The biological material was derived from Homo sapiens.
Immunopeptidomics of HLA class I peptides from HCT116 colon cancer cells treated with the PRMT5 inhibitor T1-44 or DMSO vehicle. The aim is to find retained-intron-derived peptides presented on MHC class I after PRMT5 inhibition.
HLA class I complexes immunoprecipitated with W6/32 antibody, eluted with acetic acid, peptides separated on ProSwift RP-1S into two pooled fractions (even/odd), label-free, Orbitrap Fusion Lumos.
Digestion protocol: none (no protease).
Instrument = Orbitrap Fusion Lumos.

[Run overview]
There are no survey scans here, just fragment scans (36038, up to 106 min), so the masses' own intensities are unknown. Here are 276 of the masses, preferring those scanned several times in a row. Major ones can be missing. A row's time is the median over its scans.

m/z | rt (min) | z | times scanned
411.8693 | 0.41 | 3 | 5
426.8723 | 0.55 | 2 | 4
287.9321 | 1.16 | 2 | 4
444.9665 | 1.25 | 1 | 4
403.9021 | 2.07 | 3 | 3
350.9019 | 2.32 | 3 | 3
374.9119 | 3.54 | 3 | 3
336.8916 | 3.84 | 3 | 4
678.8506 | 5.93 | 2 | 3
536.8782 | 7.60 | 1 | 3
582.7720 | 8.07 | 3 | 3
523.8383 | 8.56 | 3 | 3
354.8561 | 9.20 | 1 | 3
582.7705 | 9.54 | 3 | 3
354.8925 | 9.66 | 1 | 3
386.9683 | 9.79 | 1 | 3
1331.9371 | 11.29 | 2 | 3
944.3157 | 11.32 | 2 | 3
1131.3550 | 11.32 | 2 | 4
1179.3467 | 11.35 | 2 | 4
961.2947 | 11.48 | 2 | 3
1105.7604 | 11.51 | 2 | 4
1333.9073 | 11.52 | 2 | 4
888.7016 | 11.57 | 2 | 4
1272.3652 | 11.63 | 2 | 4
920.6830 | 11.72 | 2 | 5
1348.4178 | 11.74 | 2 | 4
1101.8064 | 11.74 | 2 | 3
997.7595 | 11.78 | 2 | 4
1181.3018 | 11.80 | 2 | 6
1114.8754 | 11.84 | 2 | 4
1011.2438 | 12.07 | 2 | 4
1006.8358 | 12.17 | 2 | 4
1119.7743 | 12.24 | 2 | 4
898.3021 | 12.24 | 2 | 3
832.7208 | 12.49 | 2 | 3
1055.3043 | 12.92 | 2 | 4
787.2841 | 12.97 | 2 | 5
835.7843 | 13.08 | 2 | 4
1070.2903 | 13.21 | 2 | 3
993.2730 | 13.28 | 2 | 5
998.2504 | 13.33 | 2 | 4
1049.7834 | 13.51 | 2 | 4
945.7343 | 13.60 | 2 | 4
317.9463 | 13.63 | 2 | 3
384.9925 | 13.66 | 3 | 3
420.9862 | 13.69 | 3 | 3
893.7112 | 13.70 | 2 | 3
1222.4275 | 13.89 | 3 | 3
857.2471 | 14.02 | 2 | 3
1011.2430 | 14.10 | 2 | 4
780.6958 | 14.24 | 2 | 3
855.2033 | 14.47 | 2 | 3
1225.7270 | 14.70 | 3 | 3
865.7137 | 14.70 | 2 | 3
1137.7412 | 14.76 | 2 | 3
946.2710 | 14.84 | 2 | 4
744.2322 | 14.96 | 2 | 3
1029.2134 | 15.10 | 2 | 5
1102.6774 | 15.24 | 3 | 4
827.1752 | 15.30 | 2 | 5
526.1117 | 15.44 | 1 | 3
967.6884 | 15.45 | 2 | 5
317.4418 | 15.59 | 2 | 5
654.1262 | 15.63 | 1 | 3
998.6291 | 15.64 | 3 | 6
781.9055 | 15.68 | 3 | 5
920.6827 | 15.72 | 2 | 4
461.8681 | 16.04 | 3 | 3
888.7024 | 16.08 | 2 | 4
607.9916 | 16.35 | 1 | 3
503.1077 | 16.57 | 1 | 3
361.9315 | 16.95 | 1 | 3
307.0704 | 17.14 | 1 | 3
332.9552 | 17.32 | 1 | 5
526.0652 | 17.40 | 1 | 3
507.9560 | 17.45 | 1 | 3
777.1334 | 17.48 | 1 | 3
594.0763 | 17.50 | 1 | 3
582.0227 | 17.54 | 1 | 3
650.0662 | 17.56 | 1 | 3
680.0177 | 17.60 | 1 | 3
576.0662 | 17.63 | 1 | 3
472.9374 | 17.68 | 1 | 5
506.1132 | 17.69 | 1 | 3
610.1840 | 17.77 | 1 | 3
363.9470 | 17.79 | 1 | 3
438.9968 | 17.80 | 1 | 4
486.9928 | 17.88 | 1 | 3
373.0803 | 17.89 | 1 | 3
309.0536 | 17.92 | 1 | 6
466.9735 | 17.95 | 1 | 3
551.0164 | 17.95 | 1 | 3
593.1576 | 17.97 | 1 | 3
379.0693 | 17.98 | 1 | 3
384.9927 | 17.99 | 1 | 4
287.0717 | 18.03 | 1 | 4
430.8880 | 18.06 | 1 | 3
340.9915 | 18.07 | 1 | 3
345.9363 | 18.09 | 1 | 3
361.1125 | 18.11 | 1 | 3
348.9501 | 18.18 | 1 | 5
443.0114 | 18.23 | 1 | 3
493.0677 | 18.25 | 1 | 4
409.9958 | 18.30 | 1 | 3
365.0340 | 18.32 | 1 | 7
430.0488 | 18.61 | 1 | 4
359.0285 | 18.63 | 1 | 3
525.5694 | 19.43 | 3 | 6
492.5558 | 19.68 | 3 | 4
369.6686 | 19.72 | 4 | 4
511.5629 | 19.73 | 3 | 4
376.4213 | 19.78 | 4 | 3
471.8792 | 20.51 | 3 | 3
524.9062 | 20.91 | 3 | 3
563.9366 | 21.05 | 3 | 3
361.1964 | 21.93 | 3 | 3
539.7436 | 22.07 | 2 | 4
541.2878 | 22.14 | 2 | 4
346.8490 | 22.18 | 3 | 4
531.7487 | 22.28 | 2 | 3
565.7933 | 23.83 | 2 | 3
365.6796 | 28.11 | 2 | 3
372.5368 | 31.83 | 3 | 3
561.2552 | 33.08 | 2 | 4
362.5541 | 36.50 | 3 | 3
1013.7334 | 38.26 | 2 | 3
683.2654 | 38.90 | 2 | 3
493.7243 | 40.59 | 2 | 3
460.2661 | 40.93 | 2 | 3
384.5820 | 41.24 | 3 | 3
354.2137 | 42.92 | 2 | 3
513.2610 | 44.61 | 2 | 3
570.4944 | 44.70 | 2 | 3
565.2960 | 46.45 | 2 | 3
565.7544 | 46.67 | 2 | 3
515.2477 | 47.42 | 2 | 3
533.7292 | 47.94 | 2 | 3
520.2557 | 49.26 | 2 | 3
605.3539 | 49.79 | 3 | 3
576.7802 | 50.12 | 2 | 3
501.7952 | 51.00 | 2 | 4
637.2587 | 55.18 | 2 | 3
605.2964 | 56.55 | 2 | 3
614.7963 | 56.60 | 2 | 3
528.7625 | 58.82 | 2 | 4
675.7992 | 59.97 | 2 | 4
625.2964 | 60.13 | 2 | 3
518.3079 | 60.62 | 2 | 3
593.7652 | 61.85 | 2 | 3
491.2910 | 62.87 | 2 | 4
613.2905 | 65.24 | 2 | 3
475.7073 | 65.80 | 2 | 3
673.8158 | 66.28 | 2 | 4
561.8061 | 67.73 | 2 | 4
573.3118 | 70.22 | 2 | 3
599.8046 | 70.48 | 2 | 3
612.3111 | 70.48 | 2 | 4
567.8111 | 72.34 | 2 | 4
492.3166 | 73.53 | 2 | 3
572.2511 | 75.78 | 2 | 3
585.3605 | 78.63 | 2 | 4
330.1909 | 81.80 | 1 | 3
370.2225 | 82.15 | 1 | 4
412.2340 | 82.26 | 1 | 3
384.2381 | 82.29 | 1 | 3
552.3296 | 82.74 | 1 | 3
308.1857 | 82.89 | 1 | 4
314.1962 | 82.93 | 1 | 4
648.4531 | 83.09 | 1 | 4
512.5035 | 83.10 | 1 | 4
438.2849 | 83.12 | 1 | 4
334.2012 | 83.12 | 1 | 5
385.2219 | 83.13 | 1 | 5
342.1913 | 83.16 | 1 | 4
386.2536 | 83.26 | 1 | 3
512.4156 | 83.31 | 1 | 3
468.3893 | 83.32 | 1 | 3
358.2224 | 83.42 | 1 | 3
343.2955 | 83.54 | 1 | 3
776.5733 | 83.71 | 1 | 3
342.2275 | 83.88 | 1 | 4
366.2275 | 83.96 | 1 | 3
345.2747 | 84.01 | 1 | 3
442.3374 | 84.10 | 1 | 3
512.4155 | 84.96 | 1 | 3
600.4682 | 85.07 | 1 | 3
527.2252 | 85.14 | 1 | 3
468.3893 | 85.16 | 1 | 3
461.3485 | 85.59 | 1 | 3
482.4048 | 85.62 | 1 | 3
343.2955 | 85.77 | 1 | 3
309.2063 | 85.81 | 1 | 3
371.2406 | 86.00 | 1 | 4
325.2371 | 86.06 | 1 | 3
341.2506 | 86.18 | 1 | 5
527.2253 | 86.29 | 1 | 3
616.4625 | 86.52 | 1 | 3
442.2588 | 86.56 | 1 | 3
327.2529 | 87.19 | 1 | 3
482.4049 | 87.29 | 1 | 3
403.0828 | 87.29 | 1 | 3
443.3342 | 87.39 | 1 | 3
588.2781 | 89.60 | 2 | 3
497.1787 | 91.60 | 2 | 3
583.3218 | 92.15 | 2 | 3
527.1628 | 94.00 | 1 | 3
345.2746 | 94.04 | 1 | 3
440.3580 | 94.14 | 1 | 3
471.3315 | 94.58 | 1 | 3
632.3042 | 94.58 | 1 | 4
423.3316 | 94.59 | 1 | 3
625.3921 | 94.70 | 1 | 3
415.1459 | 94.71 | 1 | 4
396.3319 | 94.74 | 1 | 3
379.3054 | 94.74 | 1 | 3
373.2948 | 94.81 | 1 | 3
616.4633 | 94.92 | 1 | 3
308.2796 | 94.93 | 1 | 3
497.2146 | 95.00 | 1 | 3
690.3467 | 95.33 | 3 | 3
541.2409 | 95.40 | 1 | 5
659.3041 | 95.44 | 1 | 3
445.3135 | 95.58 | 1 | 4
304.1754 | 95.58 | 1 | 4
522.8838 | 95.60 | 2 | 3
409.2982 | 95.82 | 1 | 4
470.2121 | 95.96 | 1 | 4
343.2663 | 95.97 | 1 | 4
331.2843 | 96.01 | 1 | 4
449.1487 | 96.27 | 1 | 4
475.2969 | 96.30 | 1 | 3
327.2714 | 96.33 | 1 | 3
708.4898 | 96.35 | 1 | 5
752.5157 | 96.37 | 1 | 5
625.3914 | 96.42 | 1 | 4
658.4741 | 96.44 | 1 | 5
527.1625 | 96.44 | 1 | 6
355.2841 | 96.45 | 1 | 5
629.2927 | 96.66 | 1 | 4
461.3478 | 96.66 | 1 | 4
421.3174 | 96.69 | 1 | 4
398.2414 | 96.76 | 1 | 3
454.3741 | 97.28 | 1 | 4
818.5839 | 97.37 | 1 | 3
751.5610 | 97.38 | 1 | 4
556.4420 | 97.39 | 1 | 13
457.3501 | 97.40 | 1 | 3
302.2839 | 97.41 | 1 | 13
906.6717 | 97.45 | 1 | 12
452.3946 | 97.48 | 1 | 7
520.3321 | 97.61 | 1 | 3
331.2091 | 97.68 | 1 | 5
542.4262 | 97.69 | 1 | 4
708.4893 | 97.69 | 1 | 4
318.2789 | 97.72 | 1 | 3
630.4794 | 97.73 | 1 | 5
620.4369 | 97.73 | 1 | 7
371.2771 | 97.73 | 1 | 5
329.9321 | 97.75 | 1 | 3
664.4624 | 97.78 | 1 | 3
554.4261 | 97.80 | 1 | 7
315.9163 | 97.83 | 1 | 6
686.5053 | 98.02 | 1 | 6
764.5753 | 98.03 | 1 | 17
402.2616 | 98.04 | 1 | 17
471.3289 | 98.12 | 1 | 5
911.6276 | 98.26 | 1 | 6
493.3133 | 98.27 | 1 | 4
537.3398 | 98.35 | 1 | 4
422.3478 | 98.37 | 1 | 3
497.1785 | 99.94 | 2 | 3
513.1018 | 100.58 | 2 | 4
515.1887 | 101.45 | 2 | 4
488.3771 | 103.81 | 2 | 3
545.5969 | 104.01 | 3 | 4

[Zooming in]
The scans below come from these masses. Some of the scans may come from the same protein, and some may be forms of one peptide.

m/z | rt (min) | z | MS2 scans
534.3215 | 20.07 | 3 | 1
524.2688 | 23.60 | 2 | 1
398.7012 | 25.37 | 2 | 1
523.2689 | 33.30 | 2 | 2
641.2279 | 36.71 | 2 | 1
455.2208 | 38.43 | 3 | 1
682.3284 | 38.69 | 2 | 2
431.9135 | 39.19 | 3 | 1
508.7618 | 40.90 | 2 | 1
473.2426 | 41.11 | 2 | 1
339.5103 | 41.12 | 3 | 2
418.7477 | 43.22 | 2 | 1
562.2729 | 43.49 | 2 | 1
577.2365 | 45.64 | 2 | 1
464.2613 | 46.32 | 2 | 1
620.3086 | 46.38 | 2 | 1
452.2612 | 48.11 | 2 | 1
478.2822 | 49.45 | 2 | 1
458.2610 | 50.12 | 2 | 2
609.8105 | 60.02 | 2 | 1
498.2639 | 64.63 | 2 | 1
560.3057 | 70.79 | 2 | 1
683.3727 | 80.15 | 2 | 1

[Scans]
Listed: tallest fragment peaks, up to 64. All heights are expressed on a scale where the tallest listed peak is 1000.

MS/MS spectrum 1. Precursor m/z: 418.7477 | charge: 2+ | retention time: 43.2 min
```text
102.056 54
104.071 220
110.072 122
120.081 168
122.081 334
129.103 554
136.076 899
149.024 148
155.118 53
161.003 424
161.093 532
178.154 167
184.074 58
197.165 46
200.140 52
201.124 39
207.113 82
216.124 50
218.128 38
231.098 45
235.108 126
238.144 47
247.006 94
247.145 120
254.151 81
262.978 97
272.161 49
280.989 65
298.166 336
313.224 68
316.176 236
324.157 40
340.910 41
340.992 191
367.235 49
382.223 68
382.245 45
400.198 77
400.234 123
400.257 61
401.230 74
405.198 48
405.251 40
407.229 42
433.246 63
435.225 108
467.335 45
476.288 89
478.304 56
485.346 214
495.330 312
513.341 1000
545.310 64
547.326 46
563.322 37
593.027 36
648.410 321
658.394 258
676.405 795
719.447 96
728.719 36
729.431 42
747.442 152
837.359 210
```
Sequences that fit:
#1 KLASIYAA (confident)
Peak annotations: 513.341 = b5; 136.076 = immonium Y; 676.405 = b6; 161.093 = y2; 648.410 = a6; 495.330 = b5-H2O; 658.394 = b6-H2O; 485.346 = a5; 747.442 = b7; 235.108 = internal-YA; 435.225 = internal-ASIY; 719.447 = a7; 207.113 = internal-YA-CO; 254.151 = internal-LAS-H2O; 313.224 = b3; 400.257 = b4; 272.161 = internal-LAS; 382.245 = b4-H2O; 729.431 = b7-H2O; 324.157 = y3; 201.124 = internal-SI

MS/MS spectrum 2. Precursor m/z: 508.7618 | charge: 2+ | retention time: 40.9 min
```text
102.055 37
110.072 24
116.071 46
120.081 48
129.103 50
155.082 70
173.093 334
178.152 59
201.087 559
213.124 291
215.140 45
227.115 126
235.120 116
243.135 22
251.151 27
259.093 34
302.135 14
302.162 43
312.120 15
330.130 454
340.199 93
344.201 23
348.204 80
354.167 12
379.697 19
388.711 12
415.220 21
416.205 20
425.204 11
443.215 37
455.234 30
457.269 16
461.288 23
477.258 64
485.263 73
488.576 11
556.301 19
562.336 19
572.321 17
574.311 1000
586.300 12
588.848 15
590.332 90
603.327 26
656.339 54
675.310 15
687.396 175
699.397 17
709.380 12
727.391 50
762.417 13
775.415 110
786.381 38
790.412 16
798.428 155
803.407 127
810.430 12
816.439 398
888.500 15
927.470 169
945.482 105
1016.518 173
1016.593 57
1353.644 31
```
Sequences that fit:
#1 AEELPHIHA (confident)
Peak annotations: 574.311 = y5; 201.087 = b2; 330.130 = b3; 816.439 = y7; 173.093 = a2; 687.396 = y6; 1016.518 = p; 927.470 = b8; 798.428 = y7-H2O; 227.115 = y2; 235.120 = internal-PH; 945.482 = y8; 340.199 = y3; 348.204 = internal-LPH; 485.263 = internal-PHIH; 477.258 = y4; 215.140 = internal-EL-CO; 443.215 = b4; 102.055 = immonium E; 259.093 = internal-EE; 455.234 = b8-H2O 2+; 251.151 = internal-HI; 110.072 = immonium H; 344.201 = y6 2+; 461.288 = internal-LPHI; 243.135 = internal-EL; 415.220 = a4; 790.412 = b7; 312.120 = b3-H2O; 302.135 = a3; 762.417 = a7; 425.204 = b4-H2O

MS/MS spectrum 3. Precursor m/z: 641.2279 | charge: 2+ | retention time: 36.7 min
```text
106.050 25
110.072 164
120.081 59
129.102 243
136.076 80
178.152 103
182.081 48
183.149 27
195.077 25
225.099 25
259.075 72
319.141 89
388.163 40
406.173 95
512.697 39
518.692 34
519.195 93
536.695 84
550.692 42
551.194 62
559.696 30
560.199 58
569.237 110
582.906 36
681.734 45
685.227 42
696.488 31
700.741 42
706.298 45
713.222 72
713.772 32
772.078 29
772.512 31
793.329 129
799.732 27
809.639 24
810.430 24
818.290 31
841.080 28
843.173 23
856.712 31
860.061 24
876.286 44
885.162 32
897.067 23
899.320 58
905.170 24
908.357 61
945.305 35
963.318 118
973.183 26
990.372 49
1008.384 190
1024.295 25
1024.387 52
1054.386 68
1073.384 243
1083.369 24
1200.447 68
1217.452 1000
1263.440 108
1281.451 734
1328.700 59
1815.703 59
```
Sequences that fit:
#1 (-17.03)-QM(+15.99)DDSHYSHY (confident)
Peak annotations: 1281.451 = p; 110.072 = immonium H; 793.329 = y6; 963.318 = b8; 569.237 = y4; 406.173 = y3; 319.141 = y2; 136.076 = immonium Y; 259.075 = b2; 713.222 = b6; 908.357 = y7; 899.320 = b8-CH4SO; 182.081 = y1; 706.298 = y5; 876.286 = b7; 550.692 = b9 2+; 685.227 = a6; 388.163 = y3-H2O; 945.305 = b8-H2O; 195.077 = b2-CH4SO

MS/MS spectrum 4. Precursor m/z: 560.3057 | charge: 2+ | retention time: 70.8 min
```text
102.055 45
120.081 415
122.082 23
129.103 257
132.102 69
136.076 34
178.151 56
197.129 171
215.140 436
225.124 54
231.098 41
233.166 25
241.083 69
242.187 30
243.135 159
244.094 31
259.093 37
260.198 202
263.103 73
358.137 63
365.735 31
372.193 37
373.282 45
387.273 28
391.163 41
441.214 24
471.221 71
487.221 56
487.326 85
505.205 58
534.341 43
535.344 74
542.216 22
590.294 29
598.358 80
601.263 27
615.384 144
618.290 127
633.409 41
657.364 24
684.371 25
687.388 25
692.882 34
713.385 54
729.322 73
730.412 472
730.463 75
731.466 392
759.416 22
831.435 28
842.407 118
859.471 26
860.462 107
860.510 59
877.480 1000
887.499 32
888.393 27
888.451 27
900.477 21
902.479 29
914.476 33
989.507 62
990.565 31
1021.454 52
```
Sequences that fit:
#1 ELFDQNLKL (confident)
Peak annotations: 877.480 = y7; 730.412 = y6; 215.140 = a2; 120.081 = immonium F; 260.198 = y2; 243.135 = b2; 615.384 = y5; 842.407 = b7-H2O; 860.462 = y7-NH3; 487.326 = y4; 598.358 = y5-NH3; 263.103 = internal-FD; 729.322 = b6-H2O; 471.221 = internal-DQNL; 132.102 = y1; 358.137 = internal-DQN; 505.205 = internal-FDQN; 487.221 = b4-H2O; 225.124 = b2-H2O; 713.385 = y6-NH3; 373.282 = y3; 102.055 = a1; 391.163 = internal-FDQ; 372.193 = b3-H2O; 244.094 = internal-DQ; 990.565 = y8; 242.187 = y2-H2O; 859.471 = y7-H2O

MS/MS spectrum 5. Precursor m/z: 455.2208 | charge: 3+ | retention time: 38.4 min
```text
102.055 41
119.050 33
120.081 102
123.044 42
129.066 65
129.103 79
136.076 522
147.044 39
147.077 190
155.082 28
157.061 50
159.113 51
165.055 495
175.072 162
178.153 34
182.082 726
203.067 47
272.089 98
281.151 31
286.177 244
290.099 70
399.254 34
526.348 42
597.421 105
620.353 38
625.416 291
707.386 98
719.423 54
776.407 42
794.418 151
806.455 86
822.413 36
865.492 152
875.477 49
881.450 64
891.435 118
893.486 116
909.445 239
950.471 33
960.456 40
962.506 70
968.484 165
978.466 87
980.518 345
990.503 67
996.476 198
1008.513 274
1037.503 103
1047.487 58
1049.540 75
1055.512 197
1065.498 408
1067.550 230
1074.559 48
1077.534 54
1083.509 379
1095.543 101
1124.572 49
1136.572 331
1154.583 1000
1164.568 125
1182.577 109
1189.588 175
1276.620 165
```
Sequences that fit:
#1 SSDSSKRTFSVY (confident)
Peak annotations: 1154.583 = a11; 182.082 = y1; 136.076 = immonium Y; 1065.498 = b10-H2O; 1083.509 = b10; 996.476 = b9; 1055.512 = a10; 147.077 = a2; 1189.588 = y10; 968.484 = a9; 1276.620 = y11; 175.072 = b2; 1164.568 = b11-H2O; 1182.577 = b11; 120.081 = immonium F; 272.089 = b3-H2O; 978.466 = b9-H2O; 290.099 = b3; 157.061 = b2-H2O; 1074.559 = y9; 281.151 = y2

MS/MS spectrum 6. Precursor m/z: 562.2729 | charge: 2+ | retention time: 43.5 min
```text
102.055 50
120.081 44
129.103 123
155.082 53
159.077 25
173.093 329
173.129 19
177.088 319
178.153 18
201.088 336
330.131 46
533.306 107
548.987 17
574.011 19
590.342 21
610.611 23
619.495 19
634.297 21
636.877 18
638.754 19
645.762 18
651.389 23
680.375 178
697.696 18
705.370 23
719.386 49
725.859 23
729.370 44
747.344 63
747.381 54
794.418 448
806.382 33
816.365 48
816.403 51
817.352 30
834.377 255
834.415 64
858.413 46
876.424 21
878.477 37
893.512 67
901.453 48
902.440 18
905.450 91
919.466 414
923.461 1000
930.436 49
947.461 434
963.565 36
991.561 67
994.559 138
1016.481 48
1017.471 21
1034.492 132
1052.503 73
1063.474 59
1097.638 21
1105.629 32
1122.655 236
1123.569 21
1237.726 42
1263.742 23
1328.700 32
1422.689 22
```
Sequences that fit:
#1 AEENFRSISA (confident)
Peak annotations: 923.461 = y8; 794.418 = y7; 947.461 = b8; 919.466 = a8; 201.088 = b2; 173.093 = a2; 177.088 = y2; 834.377 = b7; 680.375 = y6; 1034.492 = b9; 533.306 = y5; 905.450 = y8-H2O; 1052.503 = y9; 747.344 = b6; 102.055 = immonium E; 930.436 = b8-NH3; 1016.481 = b9-H2O; 816.365 = b7-H2O; 330.131 = b3; 120.081 = immonium F; 806.382 = a7; 817.352 = b7-NH3; 159.077 = y2-H2O; 1017.471 = b9-NH3

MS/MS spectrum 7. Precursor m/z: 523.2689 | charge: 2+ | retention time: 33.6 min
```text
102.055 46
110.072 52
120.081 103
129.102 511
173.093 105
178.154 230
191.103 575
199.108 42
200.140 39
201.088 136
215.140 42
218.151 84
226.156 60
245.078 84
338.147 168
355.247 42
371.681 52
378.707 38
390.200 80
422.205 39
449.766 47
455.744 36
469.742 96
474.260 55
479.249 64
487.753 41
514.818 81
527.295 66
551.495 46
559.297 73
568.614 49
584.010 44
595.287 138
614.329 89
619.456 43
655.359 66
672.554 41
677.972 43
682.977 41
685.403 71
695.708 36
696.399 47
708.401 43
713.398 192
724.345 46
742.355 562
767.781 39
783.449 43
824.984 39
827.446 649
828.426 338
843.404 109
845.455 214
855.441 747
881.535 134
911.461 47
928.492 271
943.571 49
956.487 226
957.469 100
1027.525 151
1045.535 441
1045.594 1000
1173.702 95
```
Sequences that fit:
#1 AEHKEFITA (confident)
Peak annotations: 855.441 = b7; 827.446 = y7-H2O; 191.103 = y2; 742.355 = b6; 1045.535 = p; 828.426 = y7-NH3; 928.492 = a8; 956.487 = b8; 845.455 = y7; 338.147 = b3; 595.287 = b5; 201.088 = b2; 173.093 = a2; 120.081 = immonium F; 957.469 = y8-NH3; 469.742 = b8-H2O 2+; 110.072 = immonium H; 371.681 = b6 2+; 724.345 = b6-H2O; 102.055 = immonium E; 708.401 = y6; 215.140 = internal-IT; 487.753 = y8 2+

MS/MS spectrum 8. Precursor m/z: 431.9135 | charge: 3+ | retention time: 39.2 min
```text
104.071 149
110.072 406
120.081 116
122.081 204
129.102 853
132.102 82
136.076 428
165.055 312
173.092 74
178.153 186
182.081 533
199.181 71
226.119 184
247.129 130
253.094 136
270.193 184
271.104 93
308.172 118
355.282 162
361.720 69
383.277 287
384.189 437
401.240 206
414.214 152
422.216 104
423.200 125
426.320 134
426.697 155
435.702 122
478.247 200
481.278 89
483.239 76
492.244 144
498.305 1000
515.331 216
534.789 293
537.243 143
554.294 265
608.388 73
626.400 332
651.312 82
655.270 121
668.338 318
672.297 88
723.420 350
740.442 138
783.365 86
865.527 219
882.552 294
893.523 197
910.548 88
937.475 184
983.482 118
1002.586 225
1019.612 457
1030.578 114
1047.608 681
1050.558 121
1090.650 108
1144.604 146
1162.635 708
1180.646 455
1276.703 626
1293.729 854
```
Sequences that fit:
#1 RIIDKNGIHDL (confident)
Peak annotations: 498.305 = b4; 1293.729 = p; 1162.635 = b10; 1047.608 = b9; 1019.612 = a9; 384.189 = y3; 110.072 = immonium H; 723.420 = b6-NH3; 626.400 = b5; 668.338 = y6; 882.552 = a8; 383.277 = b3; 554.294 = y5; 893.523 = b8-NH3; 270.193 = b2; 355.282 = a3; 740.442 = b6; 253.094 = internal-HD; 247.129 = y2; 423.200 = internal-GIHD; 308.172 = internal-GIH; 1030.578 = b9-NH3; 422.216 = internal-NGIH; 481.278 = b4-NH3; 910.548 = b8; 132.102 = y1; 651.312 = y6-NH3; 608.388 = b5-H2O; 361.720 = b6-H2O 2+

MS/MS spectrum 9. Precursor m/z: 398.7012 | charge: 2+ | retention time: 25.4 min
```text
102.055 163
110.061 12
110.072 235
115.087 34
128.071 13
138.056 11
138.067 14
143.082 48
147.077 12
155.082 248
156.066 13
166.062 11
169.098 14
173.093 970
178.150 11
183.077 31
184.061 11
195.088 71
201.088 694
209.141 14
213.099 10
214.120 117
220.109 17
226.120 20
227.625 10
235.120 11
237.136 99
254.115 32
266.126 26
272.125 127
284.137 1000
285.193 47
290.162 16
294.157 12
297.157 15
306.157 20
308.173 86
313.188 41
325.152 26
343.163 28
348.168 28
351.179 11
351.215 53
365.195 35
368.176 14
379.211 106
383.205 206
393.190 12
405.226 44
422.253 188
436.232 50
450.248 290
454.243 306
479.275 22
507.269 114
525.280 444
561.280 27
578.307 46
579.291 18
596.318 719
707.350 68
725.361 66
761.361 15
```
Sequences that fit:
#1 AEAAAVHGA (confident)
Peak annotations: 284.137 = y3; 173.093 = a2; 596.318 = y7; 201.088 = b2; 525.280 = y6; 454.243 = y5; 110.072 = immonium H; 383.205 = y4; 102.055 = immonium E; 272.125 = b3; 214.120 = internal-AAA; 379.211 = internal-AAVH; 237.136 = internal-VH; 308.173 = internal-AVH; 195.088 = internal-HG; 707.350 = b8; 725.361 = y8; 143.082 = internal-AA; 313.188 = internal-AAAV; 365.195 = y4-H2O; 115.087 = internal-AA-CO; 254.115 = b3-H2O; 183.077 = b2-H2O; 343.163 = b4; 266.126 = y3-H2O; 325.152 = b4-H2O; 209.141 = internal-VH-CO; 294.157 = internal-VHG; 147.077 = y2; 227.625 = y5 2+

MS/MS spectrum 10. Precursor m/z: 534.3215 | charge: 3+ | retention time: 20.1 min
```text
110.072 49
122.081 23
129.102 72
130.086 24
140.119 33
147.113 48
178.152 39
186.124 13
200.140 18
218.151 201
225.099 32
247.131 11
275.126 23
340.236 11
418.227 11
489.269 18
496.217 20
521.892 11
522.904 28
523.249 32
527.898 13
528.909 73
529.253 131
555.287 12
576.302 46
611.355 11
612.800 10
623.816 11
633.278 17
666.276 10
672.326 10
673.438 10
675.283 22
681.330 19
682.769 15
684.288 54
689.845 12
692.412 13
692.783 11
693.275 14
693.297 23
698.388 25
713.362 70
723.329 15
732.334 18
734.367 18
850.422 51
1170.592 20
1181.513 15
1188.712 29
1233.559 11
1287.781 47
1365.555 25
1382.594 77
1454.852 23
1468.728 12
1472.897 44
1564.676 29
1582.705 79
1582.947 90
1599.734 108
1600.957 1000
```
Sequences that fit:
#1 GAGKVTKSAQKAQKAK (fairly confident)
Peak annotations: 1600.957 = p; 218.151 = y2; 129.102 = y1-H2O; 147.113 = y1; 1287.781 = y12; 1472.897 = y14; 1188.712 = y11; 130.086 = y1-NH3; 1454.852 = b15; 200.140 = y2-H2O; 692.412 = b14 2+; 673.438 = y6

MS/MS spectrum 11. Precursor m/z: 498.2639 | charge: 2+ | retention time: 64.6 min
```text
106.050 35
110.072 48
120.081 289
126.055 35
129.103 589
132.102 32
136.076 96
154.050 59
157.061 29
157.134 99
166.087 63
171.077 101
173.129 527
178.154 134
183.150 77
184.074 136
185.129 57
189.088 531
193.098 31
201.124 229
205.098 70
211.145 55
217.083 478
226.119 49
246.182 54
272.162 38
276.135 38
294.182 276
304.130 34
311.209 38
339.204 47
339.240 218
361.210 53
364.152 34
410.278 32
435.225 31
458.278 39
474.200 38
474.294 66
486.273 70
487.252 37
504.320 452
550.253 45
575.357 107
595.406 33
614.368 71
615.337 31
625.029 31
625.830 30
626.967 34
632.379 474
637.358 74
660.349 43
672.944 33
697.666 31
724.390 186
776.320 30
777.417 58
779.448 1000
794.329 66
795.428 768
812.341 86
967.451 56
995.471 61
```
Sequences that fit:
#1 SEFGAPIKF (confident)
Peak annotations: 779.448 = y7; 189.088 = a2; 217.083 = b2; 632.379 = y6; 504.320 = y4; 120.081 = immonium F; 294.182 = y2; 339.240 = internal-PIK; 575.357 = y5; 183.150 = internal-PI-CO; 205.098 = internal-FG; 166.087 = y1; 211.145 = internal-PI; 226.119 = internal-GAP; 339.204 = internal-GAPI; 276.135 = internal-FGA; 474.200 = b5-H2O; 364.152 = b3; 410.278 = internal-APIK

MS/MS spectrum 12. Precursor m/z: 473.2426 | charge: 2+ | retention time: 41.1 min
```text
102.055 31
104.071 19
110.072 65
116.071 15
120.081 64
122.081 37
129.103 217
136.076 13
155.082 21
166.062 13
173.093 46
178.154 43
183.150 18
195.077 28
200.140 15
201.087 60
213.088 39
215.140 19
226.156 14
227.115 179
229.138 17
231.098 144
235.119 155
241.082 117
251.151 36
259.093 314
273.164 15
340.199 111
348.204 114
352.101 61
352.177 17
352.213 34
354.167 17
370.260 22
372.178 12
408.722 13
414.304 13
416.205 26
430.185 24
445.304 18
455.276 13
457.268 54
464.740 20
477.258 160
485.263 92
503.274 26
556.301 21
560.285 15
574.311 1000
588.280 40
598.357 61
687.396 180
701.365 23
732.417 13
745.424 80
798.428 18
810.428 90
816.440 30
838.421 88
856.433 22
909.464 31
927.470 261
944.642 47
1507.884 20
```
Compared with scan 2, the neutral mass is about 71.04 Da lighter. Recurring here: scan 2's y2, y3, y4, y5, y6 and y7. Moved by the same mass: that scan's b3 to 259.093 (b2 here), b4 to 372.178 (b3 here), b8 to 856.433 (b7 here).
Sequences that fit:
#1 EELPHIHA (confident)
Peak annotations: 574.311 = y5; 259.093 = b2; 687.396 = y6; 227.115 = y2; 477.258 = y4; 235.119 = internal-PH; 231.098 = a2; 241.082 = b2-H2O; 348.204 = internal-LPH; 340.199 = y3; 485.263 = internal-PHIH; 838.421 = b7-H2O; 110.072 = immonium H; 588.280 = b5-H2O; 251.151 = internal-HI; 102.055 = a1; 816.440 = y7; 701.365 = b6-H2O; 856.433 = b7; 798.428 = y7-H2O; 354.167 = b3-H2O; 408.722 = y7 2+; 372.178 = b3

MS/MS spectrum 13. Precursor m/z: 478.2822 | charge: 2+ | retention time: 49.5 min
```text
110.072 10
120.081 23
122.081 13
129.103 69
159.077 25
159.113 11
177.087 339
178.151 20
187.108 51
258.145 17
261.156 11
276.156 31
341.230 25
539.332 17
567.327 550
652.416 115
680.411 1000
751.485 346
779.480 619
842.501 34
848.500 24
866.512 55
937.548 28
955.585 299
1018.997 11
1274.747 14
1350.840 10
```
Sequences that fit:
#1 RLAPEIVSA (confident)
Peak annotations: 680.411 = b6; 779.480 = b7; 567.327 = b5; 751.485 = a7; 177.087 = y2; 652.416 = a6; 866.512 = b8; 187.108 = internal-VS; 276.156 = y3; 159.077 = y2-H2O; 341.230 = b3; 848.500 = b8-H2O; 539.332 = a5; 258.145 = y3-H2O; 159.113 = internal-VS-CO

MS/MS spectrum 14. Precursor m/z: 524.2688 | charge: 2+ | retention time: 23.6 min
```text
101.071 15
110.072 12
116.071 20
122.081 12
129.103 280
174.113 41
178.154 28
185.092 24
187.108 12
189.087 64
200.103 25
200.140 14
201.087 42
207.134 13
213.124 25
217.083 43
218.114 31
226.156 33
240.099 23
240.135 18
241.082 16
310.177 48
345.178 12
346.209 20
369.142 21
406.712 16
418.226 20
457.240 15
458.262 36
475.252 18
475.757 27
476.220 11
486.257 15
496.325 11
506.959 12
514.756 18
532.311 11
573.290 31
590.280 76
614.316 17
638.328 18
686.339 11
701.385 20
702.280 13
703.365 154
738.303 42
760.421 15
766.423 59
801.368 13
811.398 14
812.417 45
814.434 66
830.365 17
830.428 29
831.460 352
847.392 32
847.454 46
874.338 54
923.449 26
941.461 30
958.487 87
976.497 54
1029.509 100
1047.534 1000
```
Sequences that fit:
#1 SEKLDKEQA (confident)
Peak annotations: 1047.534 = p; 831.460 = y7; 703.365 = y6; 958.487 = b8; 590.280 = y5; 814.434 = y7-NH3; 189.087 = a2; 812.417 = b7-H2O; 217.083 = b2; 201.087 = y2-NH3; 458.262 = b4; 573.290 = b5; 218.114 = y2; 941.461 = b8-NH3; 830.428 = b7; 200.103 = y2-H2O; 701.385 = b6; 475.252 = y4; 406.712 = b7-H2O 2+; 486.257 = internal-EKLD; 101.071 = immonium Q; 457.240 = y4-H2O; 345.178 = b3; 686.339 = y6-NH3

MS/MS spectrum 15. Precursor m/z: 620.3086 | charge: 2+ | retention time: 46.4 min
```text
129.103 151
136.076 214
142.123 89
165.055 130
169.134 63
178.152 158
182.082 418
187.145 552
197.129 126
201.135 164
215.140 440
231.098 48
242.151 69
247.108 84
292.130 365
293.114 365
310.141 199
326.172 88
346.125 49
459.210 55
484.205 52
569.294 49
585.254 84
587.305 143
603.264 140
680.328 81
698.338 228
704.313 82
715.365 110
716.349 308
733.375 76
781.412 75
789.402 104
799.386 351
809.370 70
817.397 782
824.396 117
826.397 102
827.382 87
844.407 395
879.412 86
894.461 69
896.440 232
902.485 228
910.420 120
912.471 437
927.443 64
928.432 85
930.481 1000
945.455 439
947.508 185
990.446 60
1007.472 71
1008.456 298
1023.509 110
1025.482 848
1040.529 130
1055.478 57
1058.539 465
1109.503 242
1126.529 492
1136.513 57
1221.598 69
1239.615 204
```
Sequences that fit:
#1 LTEDKETLQY (confident)
Peak annotations: 930.481 = b8; 1025.482 = y8; 817.397 = b7; 187.145 = a2; 1126.529 = y9; 1058.539 = b9; 215.140 = b2; 912.471 = b8-H2O; 182.082 = y1; 292.130 = y2-H2O; 293.114 = y2-NH3; 799.386 = b7-H2O; 716.349 = b6; 1008.456 = y8-NH3; 1109.503 = y9-NH3; 896.440 = y7; 698.338 = b6-H2O; 902.485 = a8; 136.076 = immonium Y; 1239.615 = p; 310.141 = y2; 587.305 = b5; 1040.529 = b9-H2O; 197.129 = b2-H2O; 789.402 = a7; 326.172 = b3-H2O; 879.412 = y7-NH3; 781.412 = y6; 1007.472 = y8-H2O; 242.151 = internal-LQ; 459.210 = b4; 569.294 = b5-H2O; 346.125 = internal-TED; 231.098 = internal-TE

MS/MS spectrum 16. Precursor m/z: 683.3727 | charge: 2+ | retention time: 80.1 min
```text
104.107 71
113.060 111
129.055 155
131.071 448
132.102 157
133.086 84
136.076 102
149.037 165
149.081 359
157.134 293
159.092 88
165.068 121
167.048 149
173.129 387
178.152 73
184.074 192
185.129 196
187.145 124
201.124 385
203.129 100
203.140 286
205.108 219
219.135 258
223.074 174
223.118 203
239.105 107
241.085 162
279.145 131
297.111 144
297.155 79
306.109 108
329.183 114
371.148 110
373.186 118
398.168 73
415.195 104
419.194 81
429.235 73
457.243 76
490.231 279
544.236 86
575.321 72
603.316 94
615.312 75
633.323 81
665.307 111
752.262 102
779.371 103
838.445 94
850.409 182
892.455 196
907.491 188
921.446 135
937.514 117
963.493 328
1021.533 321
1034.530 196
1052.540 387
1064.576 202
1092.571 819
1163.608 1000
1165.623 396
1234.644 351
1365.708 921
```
Sequences that fit:
#1 SLLDVEHLGGAAAL (confident)
Peak annotations: 1163.608 = b12; 1092.571 = b11; 1165.623 = y12; 173.129 = a2; 1052.540 = y11; 201.124 = b2; 1234.644 = b13; 1021.533 = b10; 203.140 = y2; 1064.576 = a11; 1034.530 = y11-H2O; 185.129 = y2-H2O; 907.491 = b8; 132.102 = y1; 937.514 = y10; 838.445 = y9; 429.235 = b4

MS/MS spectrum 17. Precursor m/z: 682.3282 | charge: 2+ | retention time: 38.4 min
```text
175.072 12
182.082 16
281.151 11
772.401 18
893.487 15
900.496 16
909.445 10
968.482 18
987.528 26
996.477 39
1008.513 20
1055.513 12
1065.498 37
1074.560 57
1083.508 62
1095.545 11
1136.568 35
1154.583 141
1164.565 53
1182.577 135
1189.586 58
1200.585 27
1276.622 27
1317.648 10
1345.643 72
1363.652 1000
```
Same neutral mass as scan 5, in a different charge state and at about the same time. The peaks in common include that scan's b9, b10, b11, y1, y2, y9, y10 and y11.
Sequences that fit:
#1 SSDSSKRTFSVY (confident)
Peak annotations: 1363.652 = p; 1154.583 = a11; 1182.577 = b11; 1083.508 = b10; 1189.586 = y10; 1074.560 = y9; 1164.565 = b11-H2O; 996.477 = b9; 1065.498 = b10-H2O; 1276.622 = y11; 987.528 = y8; 772.401 = y6; 968.482 = a9; 900.496 = y7; 182.082 = y1; 1055.513 = a10; 175.072 = b2; 281.151 = y2

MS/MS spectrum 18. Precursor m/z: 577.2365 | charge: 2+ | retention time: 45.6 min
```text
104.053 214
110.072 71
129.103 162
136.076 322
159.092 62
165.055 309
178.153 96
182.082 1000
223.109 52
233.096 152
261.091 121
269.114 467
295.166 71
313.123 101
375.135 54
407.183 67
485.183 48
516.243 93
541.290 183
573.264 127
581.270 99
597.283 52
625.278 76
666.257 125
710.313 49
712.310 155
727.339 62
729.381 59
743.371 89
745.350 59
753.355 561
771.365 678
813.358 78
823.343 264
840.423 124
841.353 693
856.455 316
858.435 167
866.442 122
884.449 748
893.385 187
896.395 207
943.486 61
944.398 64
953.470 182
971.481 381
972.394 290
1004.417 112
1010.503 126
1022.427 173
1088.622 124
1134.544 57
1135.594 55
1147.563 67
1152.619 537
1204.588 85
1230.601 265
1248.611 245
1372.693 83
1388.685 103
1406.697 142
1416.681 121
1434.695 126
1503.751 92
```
Sequences that fit:
#1 MENIHSEMY (confident)
Peak annotations: 182.082 = y1; 841.353 = b7; 136.076 = immonium Y; 972.394 = b8; 823.343 = b7-H2O; 104.053 = immonium M; 893.385 = y7; 1022.427 = y8; 712.310 = b6; 233.096 = a2; 666.257 = y5; 261.091 = b2; 1004.417 = y8-H2O; 313.123 = y2; 813.358 = a7; 625.278 = b5; 110.072 = immonium H; 944.398 = a8; 375.135 = b3; 597.283 = a5; 485.183 = internal-HSEM
Probably co-isolated: RTEEGPTLSY/2 at m/z 576.78, with 269.114 = y2; 516.243 = b4; 573.264 = b5; 771.365 = b7; 884.449 = b8; 971.481 = b9

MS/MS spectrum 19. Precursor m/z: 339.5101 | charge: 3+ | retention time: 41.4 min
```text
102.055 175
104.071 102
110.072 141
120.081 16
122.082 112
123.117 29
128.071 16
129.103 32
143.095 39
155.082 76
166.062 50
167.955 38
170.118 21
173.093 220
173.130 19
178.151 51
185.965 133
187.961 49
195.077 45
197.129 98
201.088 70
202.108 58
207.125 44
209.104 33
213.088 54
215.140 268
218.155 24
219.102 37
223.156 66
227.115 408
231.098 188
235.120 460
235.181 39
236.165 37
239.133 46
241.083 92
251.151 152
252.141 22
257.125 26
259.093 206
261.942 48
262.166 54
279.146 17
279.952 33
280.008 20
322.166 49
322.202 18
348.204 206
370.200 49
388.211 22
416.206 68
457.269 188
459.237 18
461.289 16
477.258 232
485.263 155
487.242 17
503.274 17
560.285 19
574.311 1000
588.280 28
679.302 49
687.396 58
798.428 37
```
Same neutral mass as scan 2, in a different charge state and at about the same time. Recurring here: that scan's b2, y2, y4, y5 and y6.
Sequences that fit:
#1 AEELPHIHA (confident)
Peak annotations: 574.311 = y5; 227.115 = y2; 477.258 = y4; 173.093 = a2; 348.204 = internal-LPH; 102.055 = immonium E; 485.263 = internal-PHIH; 110.072 = immonium H; 201.088 = b2; 687.396 = y6; 239.133 = y4 2+; 798.428 = y7-H2O; 209.104 = y2-H2O; 388.211 = internal-HIH; 461.289 = internal-LPHI

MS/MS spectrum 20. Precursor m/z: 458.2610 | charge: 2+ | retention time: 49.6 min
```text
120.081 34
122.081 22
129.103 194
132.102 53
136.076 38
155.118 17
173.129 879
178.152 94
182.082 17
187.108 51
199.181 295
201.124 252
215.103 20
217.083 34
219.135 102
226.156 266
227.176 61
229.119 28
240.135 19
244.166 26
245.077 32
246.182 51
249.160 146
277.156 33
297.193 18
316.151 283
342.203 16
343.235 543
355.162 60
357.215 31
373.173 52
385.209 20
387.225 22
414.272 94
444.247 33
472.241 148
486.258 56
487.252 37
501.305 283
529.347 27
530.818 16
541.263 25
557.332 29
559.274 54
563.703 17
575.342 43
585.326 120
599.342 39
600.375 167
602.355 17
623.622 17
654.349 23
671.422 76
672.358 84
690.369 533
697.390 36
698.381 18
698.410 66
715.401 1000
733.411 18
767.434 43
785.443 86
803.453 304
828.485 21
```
Sequences that fit:
#1 SLDVSAPKV (confident)
Peak annotations: 715.401 = y7; 173.129 = a2; 343.235 = y3; 316.151 = b3; 501.305 = y5; 226.156 = internal-PK; 201.124 = b2; 600.375 = y6; 414.272 = y4; 373.173 = internal-DVSA; 246.182 = y2; 187.108 = internal-VS; 697.390 = y7-H2O; 229.119 = internal-LD; 828.485 = y8; 215.103 = internal-DV; 297.193 = internal-APK
Probably co-isolated: IIDKEVSL/2 at m/z 458.77, with 132.102 = y1; 219.135 = y2; 227.176 = b2; 342.203 = b3; 575.342 = y5; 599.342 = b5; 690.369 = y6; 698.410 = b6; 785.443 = b7; 803.453 = y7

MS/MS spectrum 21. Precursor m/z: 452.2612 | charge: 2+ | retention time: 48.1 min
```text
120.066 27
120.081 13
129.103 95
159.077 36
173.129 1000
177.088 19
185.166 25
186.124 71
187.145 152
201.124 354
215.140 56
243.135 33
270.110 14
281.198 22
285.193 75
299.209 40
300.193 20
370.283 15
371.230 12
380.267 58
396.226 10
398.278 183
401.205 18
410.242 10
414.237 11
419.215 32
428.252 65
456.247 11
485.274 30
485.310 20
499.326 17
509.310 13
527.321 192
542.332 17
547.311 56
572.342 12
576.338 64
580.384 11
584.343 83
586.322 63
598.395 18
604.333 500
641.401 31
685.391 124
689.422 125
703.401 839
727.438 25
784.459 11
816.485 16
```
Sequences that fit:
#1 SLVGKLEGT (confident)
Peak annotations: 173.129 = a2; 703.401 = y7; 604.333 = y6; 201.124 = b2; 398.278 = internal-LVGK; 685.391 = y7-H2O; 285.193 = internal-VGK; 186.124 = internal-GK; 428.252 = internal-GKLE; 586.322 = y6-H2O; 215.140 = internal-LE-CO; 547.311 = y5; 299.209 = internal-GKL; 159.077 = y2-H2O; 243.135 = internal-LE; 419.215 = y4; 120.066 = y1; 727.438 = b7; 300.193 = b3; 485.310 = b5; 177.088 = y2; 598.395 = b6; 401.205 = y4-H2O; 816.485 = y8; 371.230 = internal-KLE; 580.384 = b6-H2O; 784.459 = b8

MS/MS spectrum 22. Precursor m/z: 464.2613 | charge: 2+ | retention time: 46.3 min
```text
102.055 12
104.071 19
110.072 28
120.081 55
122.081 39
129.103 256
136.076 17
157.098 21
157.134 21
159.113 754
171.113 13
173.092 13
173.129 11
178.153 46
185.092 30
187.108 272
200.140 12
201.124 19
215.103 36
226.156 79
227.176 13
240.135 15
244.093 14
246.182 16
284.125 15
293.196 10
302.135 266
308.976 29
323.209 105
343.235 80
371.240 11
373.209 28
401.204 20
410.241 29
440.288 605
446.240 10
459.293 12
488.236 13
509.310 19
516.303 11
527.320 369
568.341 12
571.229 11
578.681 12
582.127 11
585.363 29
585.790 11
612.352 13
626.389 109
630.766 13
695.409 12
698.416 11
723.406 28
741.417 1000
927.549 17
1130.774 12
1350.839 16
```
Sequences that fit:
#1 SVDVSPPKV (confident)
Peak annotations: 741.417 = y7; 159.113 = a2; 440.288 = y4; 527.320 = y5; 187.108 = b2; 302.135 = b3; 626.389 = y6; 323.209 = internal-PPK; 343.235 = y3; 226.156 = internal-PK; 215.103 = internal-VD; 185.092 = internal-SP; 410.241 = internal-SPPK; 373.209 = a4; 723.406 = y7-H2O; 157.098 = internal-SP-CO; 401.204 = b4; 509.310 = y5-H2O; 246.182 = y2; 284.125 = b3-H2O; 488.236 = b5

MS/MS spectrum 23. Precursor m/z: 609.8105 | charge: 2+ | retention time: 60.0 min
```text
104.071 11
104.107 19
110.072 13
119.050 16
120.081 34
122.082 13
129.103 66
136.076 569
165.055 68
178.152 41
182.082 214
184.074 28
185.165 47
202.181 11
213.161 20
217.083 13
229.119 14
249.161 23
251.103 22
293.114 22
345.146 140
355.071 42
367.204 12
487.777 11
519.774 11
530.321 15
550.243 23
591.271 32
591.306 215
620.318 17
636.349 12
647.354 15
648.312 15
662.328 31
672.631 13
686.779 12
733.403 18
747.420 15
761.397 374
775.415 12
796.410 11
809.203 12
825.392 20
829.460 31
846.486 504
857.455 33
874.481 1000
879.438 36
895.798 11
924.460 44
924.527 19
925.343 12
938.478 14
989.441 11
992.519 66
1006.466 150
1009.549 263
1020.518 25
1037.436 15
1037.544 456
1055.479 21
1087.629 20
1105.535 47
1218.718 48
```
Sequences that fit:
#1 LVDRYNLYY (confident)
Peak annotations: 874.481 = b7; 136.076 = immonium Y; 846.486 = a7; 1037.544 = b8; 761.397 = b6; 1009.549 = a8; 182.082 = y1; 1006.466 = y7; 345.146 = y2; 185.165 = a2; 1105.535 = y8; 857.455 = b7-NH3; 1020.518 = b8-NH3; 213.161 = b2; 733.403 = a6; 647.354 = b5; 989.441 = y7-NH3

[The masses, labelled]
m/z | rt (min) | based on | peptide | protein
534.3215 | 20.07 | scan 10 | GAGKVTKSAQKAQKAK | EEF1A1 (or a close relative)
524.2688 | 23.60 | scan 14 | SEKLDKEQA | CCDC93
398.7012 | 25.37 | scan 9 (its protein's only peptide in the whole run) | AEAAAVHGA | RBM26 (rests on one peptide)
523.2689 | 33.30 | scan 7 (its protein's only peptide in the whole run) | AEHKEFITA | RRP12 (rests on one peptide)
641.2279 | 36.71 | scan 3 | (-17.03)-QM(+15.99)DDSHYSHY | DOCK5
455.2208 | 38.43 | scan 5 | SSDSSKRTFSVY | VPS51
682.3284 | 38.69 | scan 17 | SSDSSKRTFSVY | VPS51
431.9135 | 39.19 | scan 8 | RIIDKNGIHDL | PSMB2
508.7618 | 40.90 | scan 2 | AEELPHIHA | BOLA2
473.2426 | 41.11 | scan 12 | EELPHIHA | BOLA2
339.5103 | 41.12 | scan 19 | AEELPHIHA | BOLA2
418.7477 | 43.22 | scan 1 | KLASIYAA | TTC19
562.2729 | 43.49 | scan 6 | AEENFRSISA | TTC39A
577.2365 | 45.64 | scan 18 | MENIHSEMY | RRM2
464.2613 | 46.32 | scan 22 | SVDVSPPKV | AHNAK2
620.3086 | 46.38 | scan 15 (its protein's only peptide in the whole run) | LTEDKETLQY | TUBGCP2 (rests on one peptide)
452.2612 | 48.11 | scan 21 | SLVGKLEGT | SNRNP200
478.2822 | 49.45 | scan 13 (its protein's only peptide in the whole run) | RLAPEIVSA | PRAG1 (rests on one peptide)
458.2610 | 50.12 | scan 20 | SLDVSAPKV | AHNAK2
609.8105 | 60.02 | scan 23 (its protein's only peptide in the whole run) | LVDRYNLYY | TMEM63B (rests on one peptide)
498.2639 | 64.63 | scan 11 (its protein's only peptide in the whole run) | SEFGAPIKF | DNAI3 (rests on one peptide)
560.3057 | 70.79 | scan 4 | ELFDQNLKL | TRAPPC4
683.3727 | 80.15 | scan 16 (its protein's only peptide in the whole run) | SLLDVEHLGGAAAL | HEATR3 (rests on one peptide)

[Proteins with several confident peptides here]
- Scans 2, 12 and 19: 2 peptides of BolA-like protein 2 (BOLA2, Q9H3K6). These scans cover residues 61-69 of its 86 residues.
- Scans 20 and 22: 2 peptides of Protein AHNAK2 (AHNAK2, Q8IVF2). These scans cover residues 2175-2183 and 3495-3503 of its 5795 residues.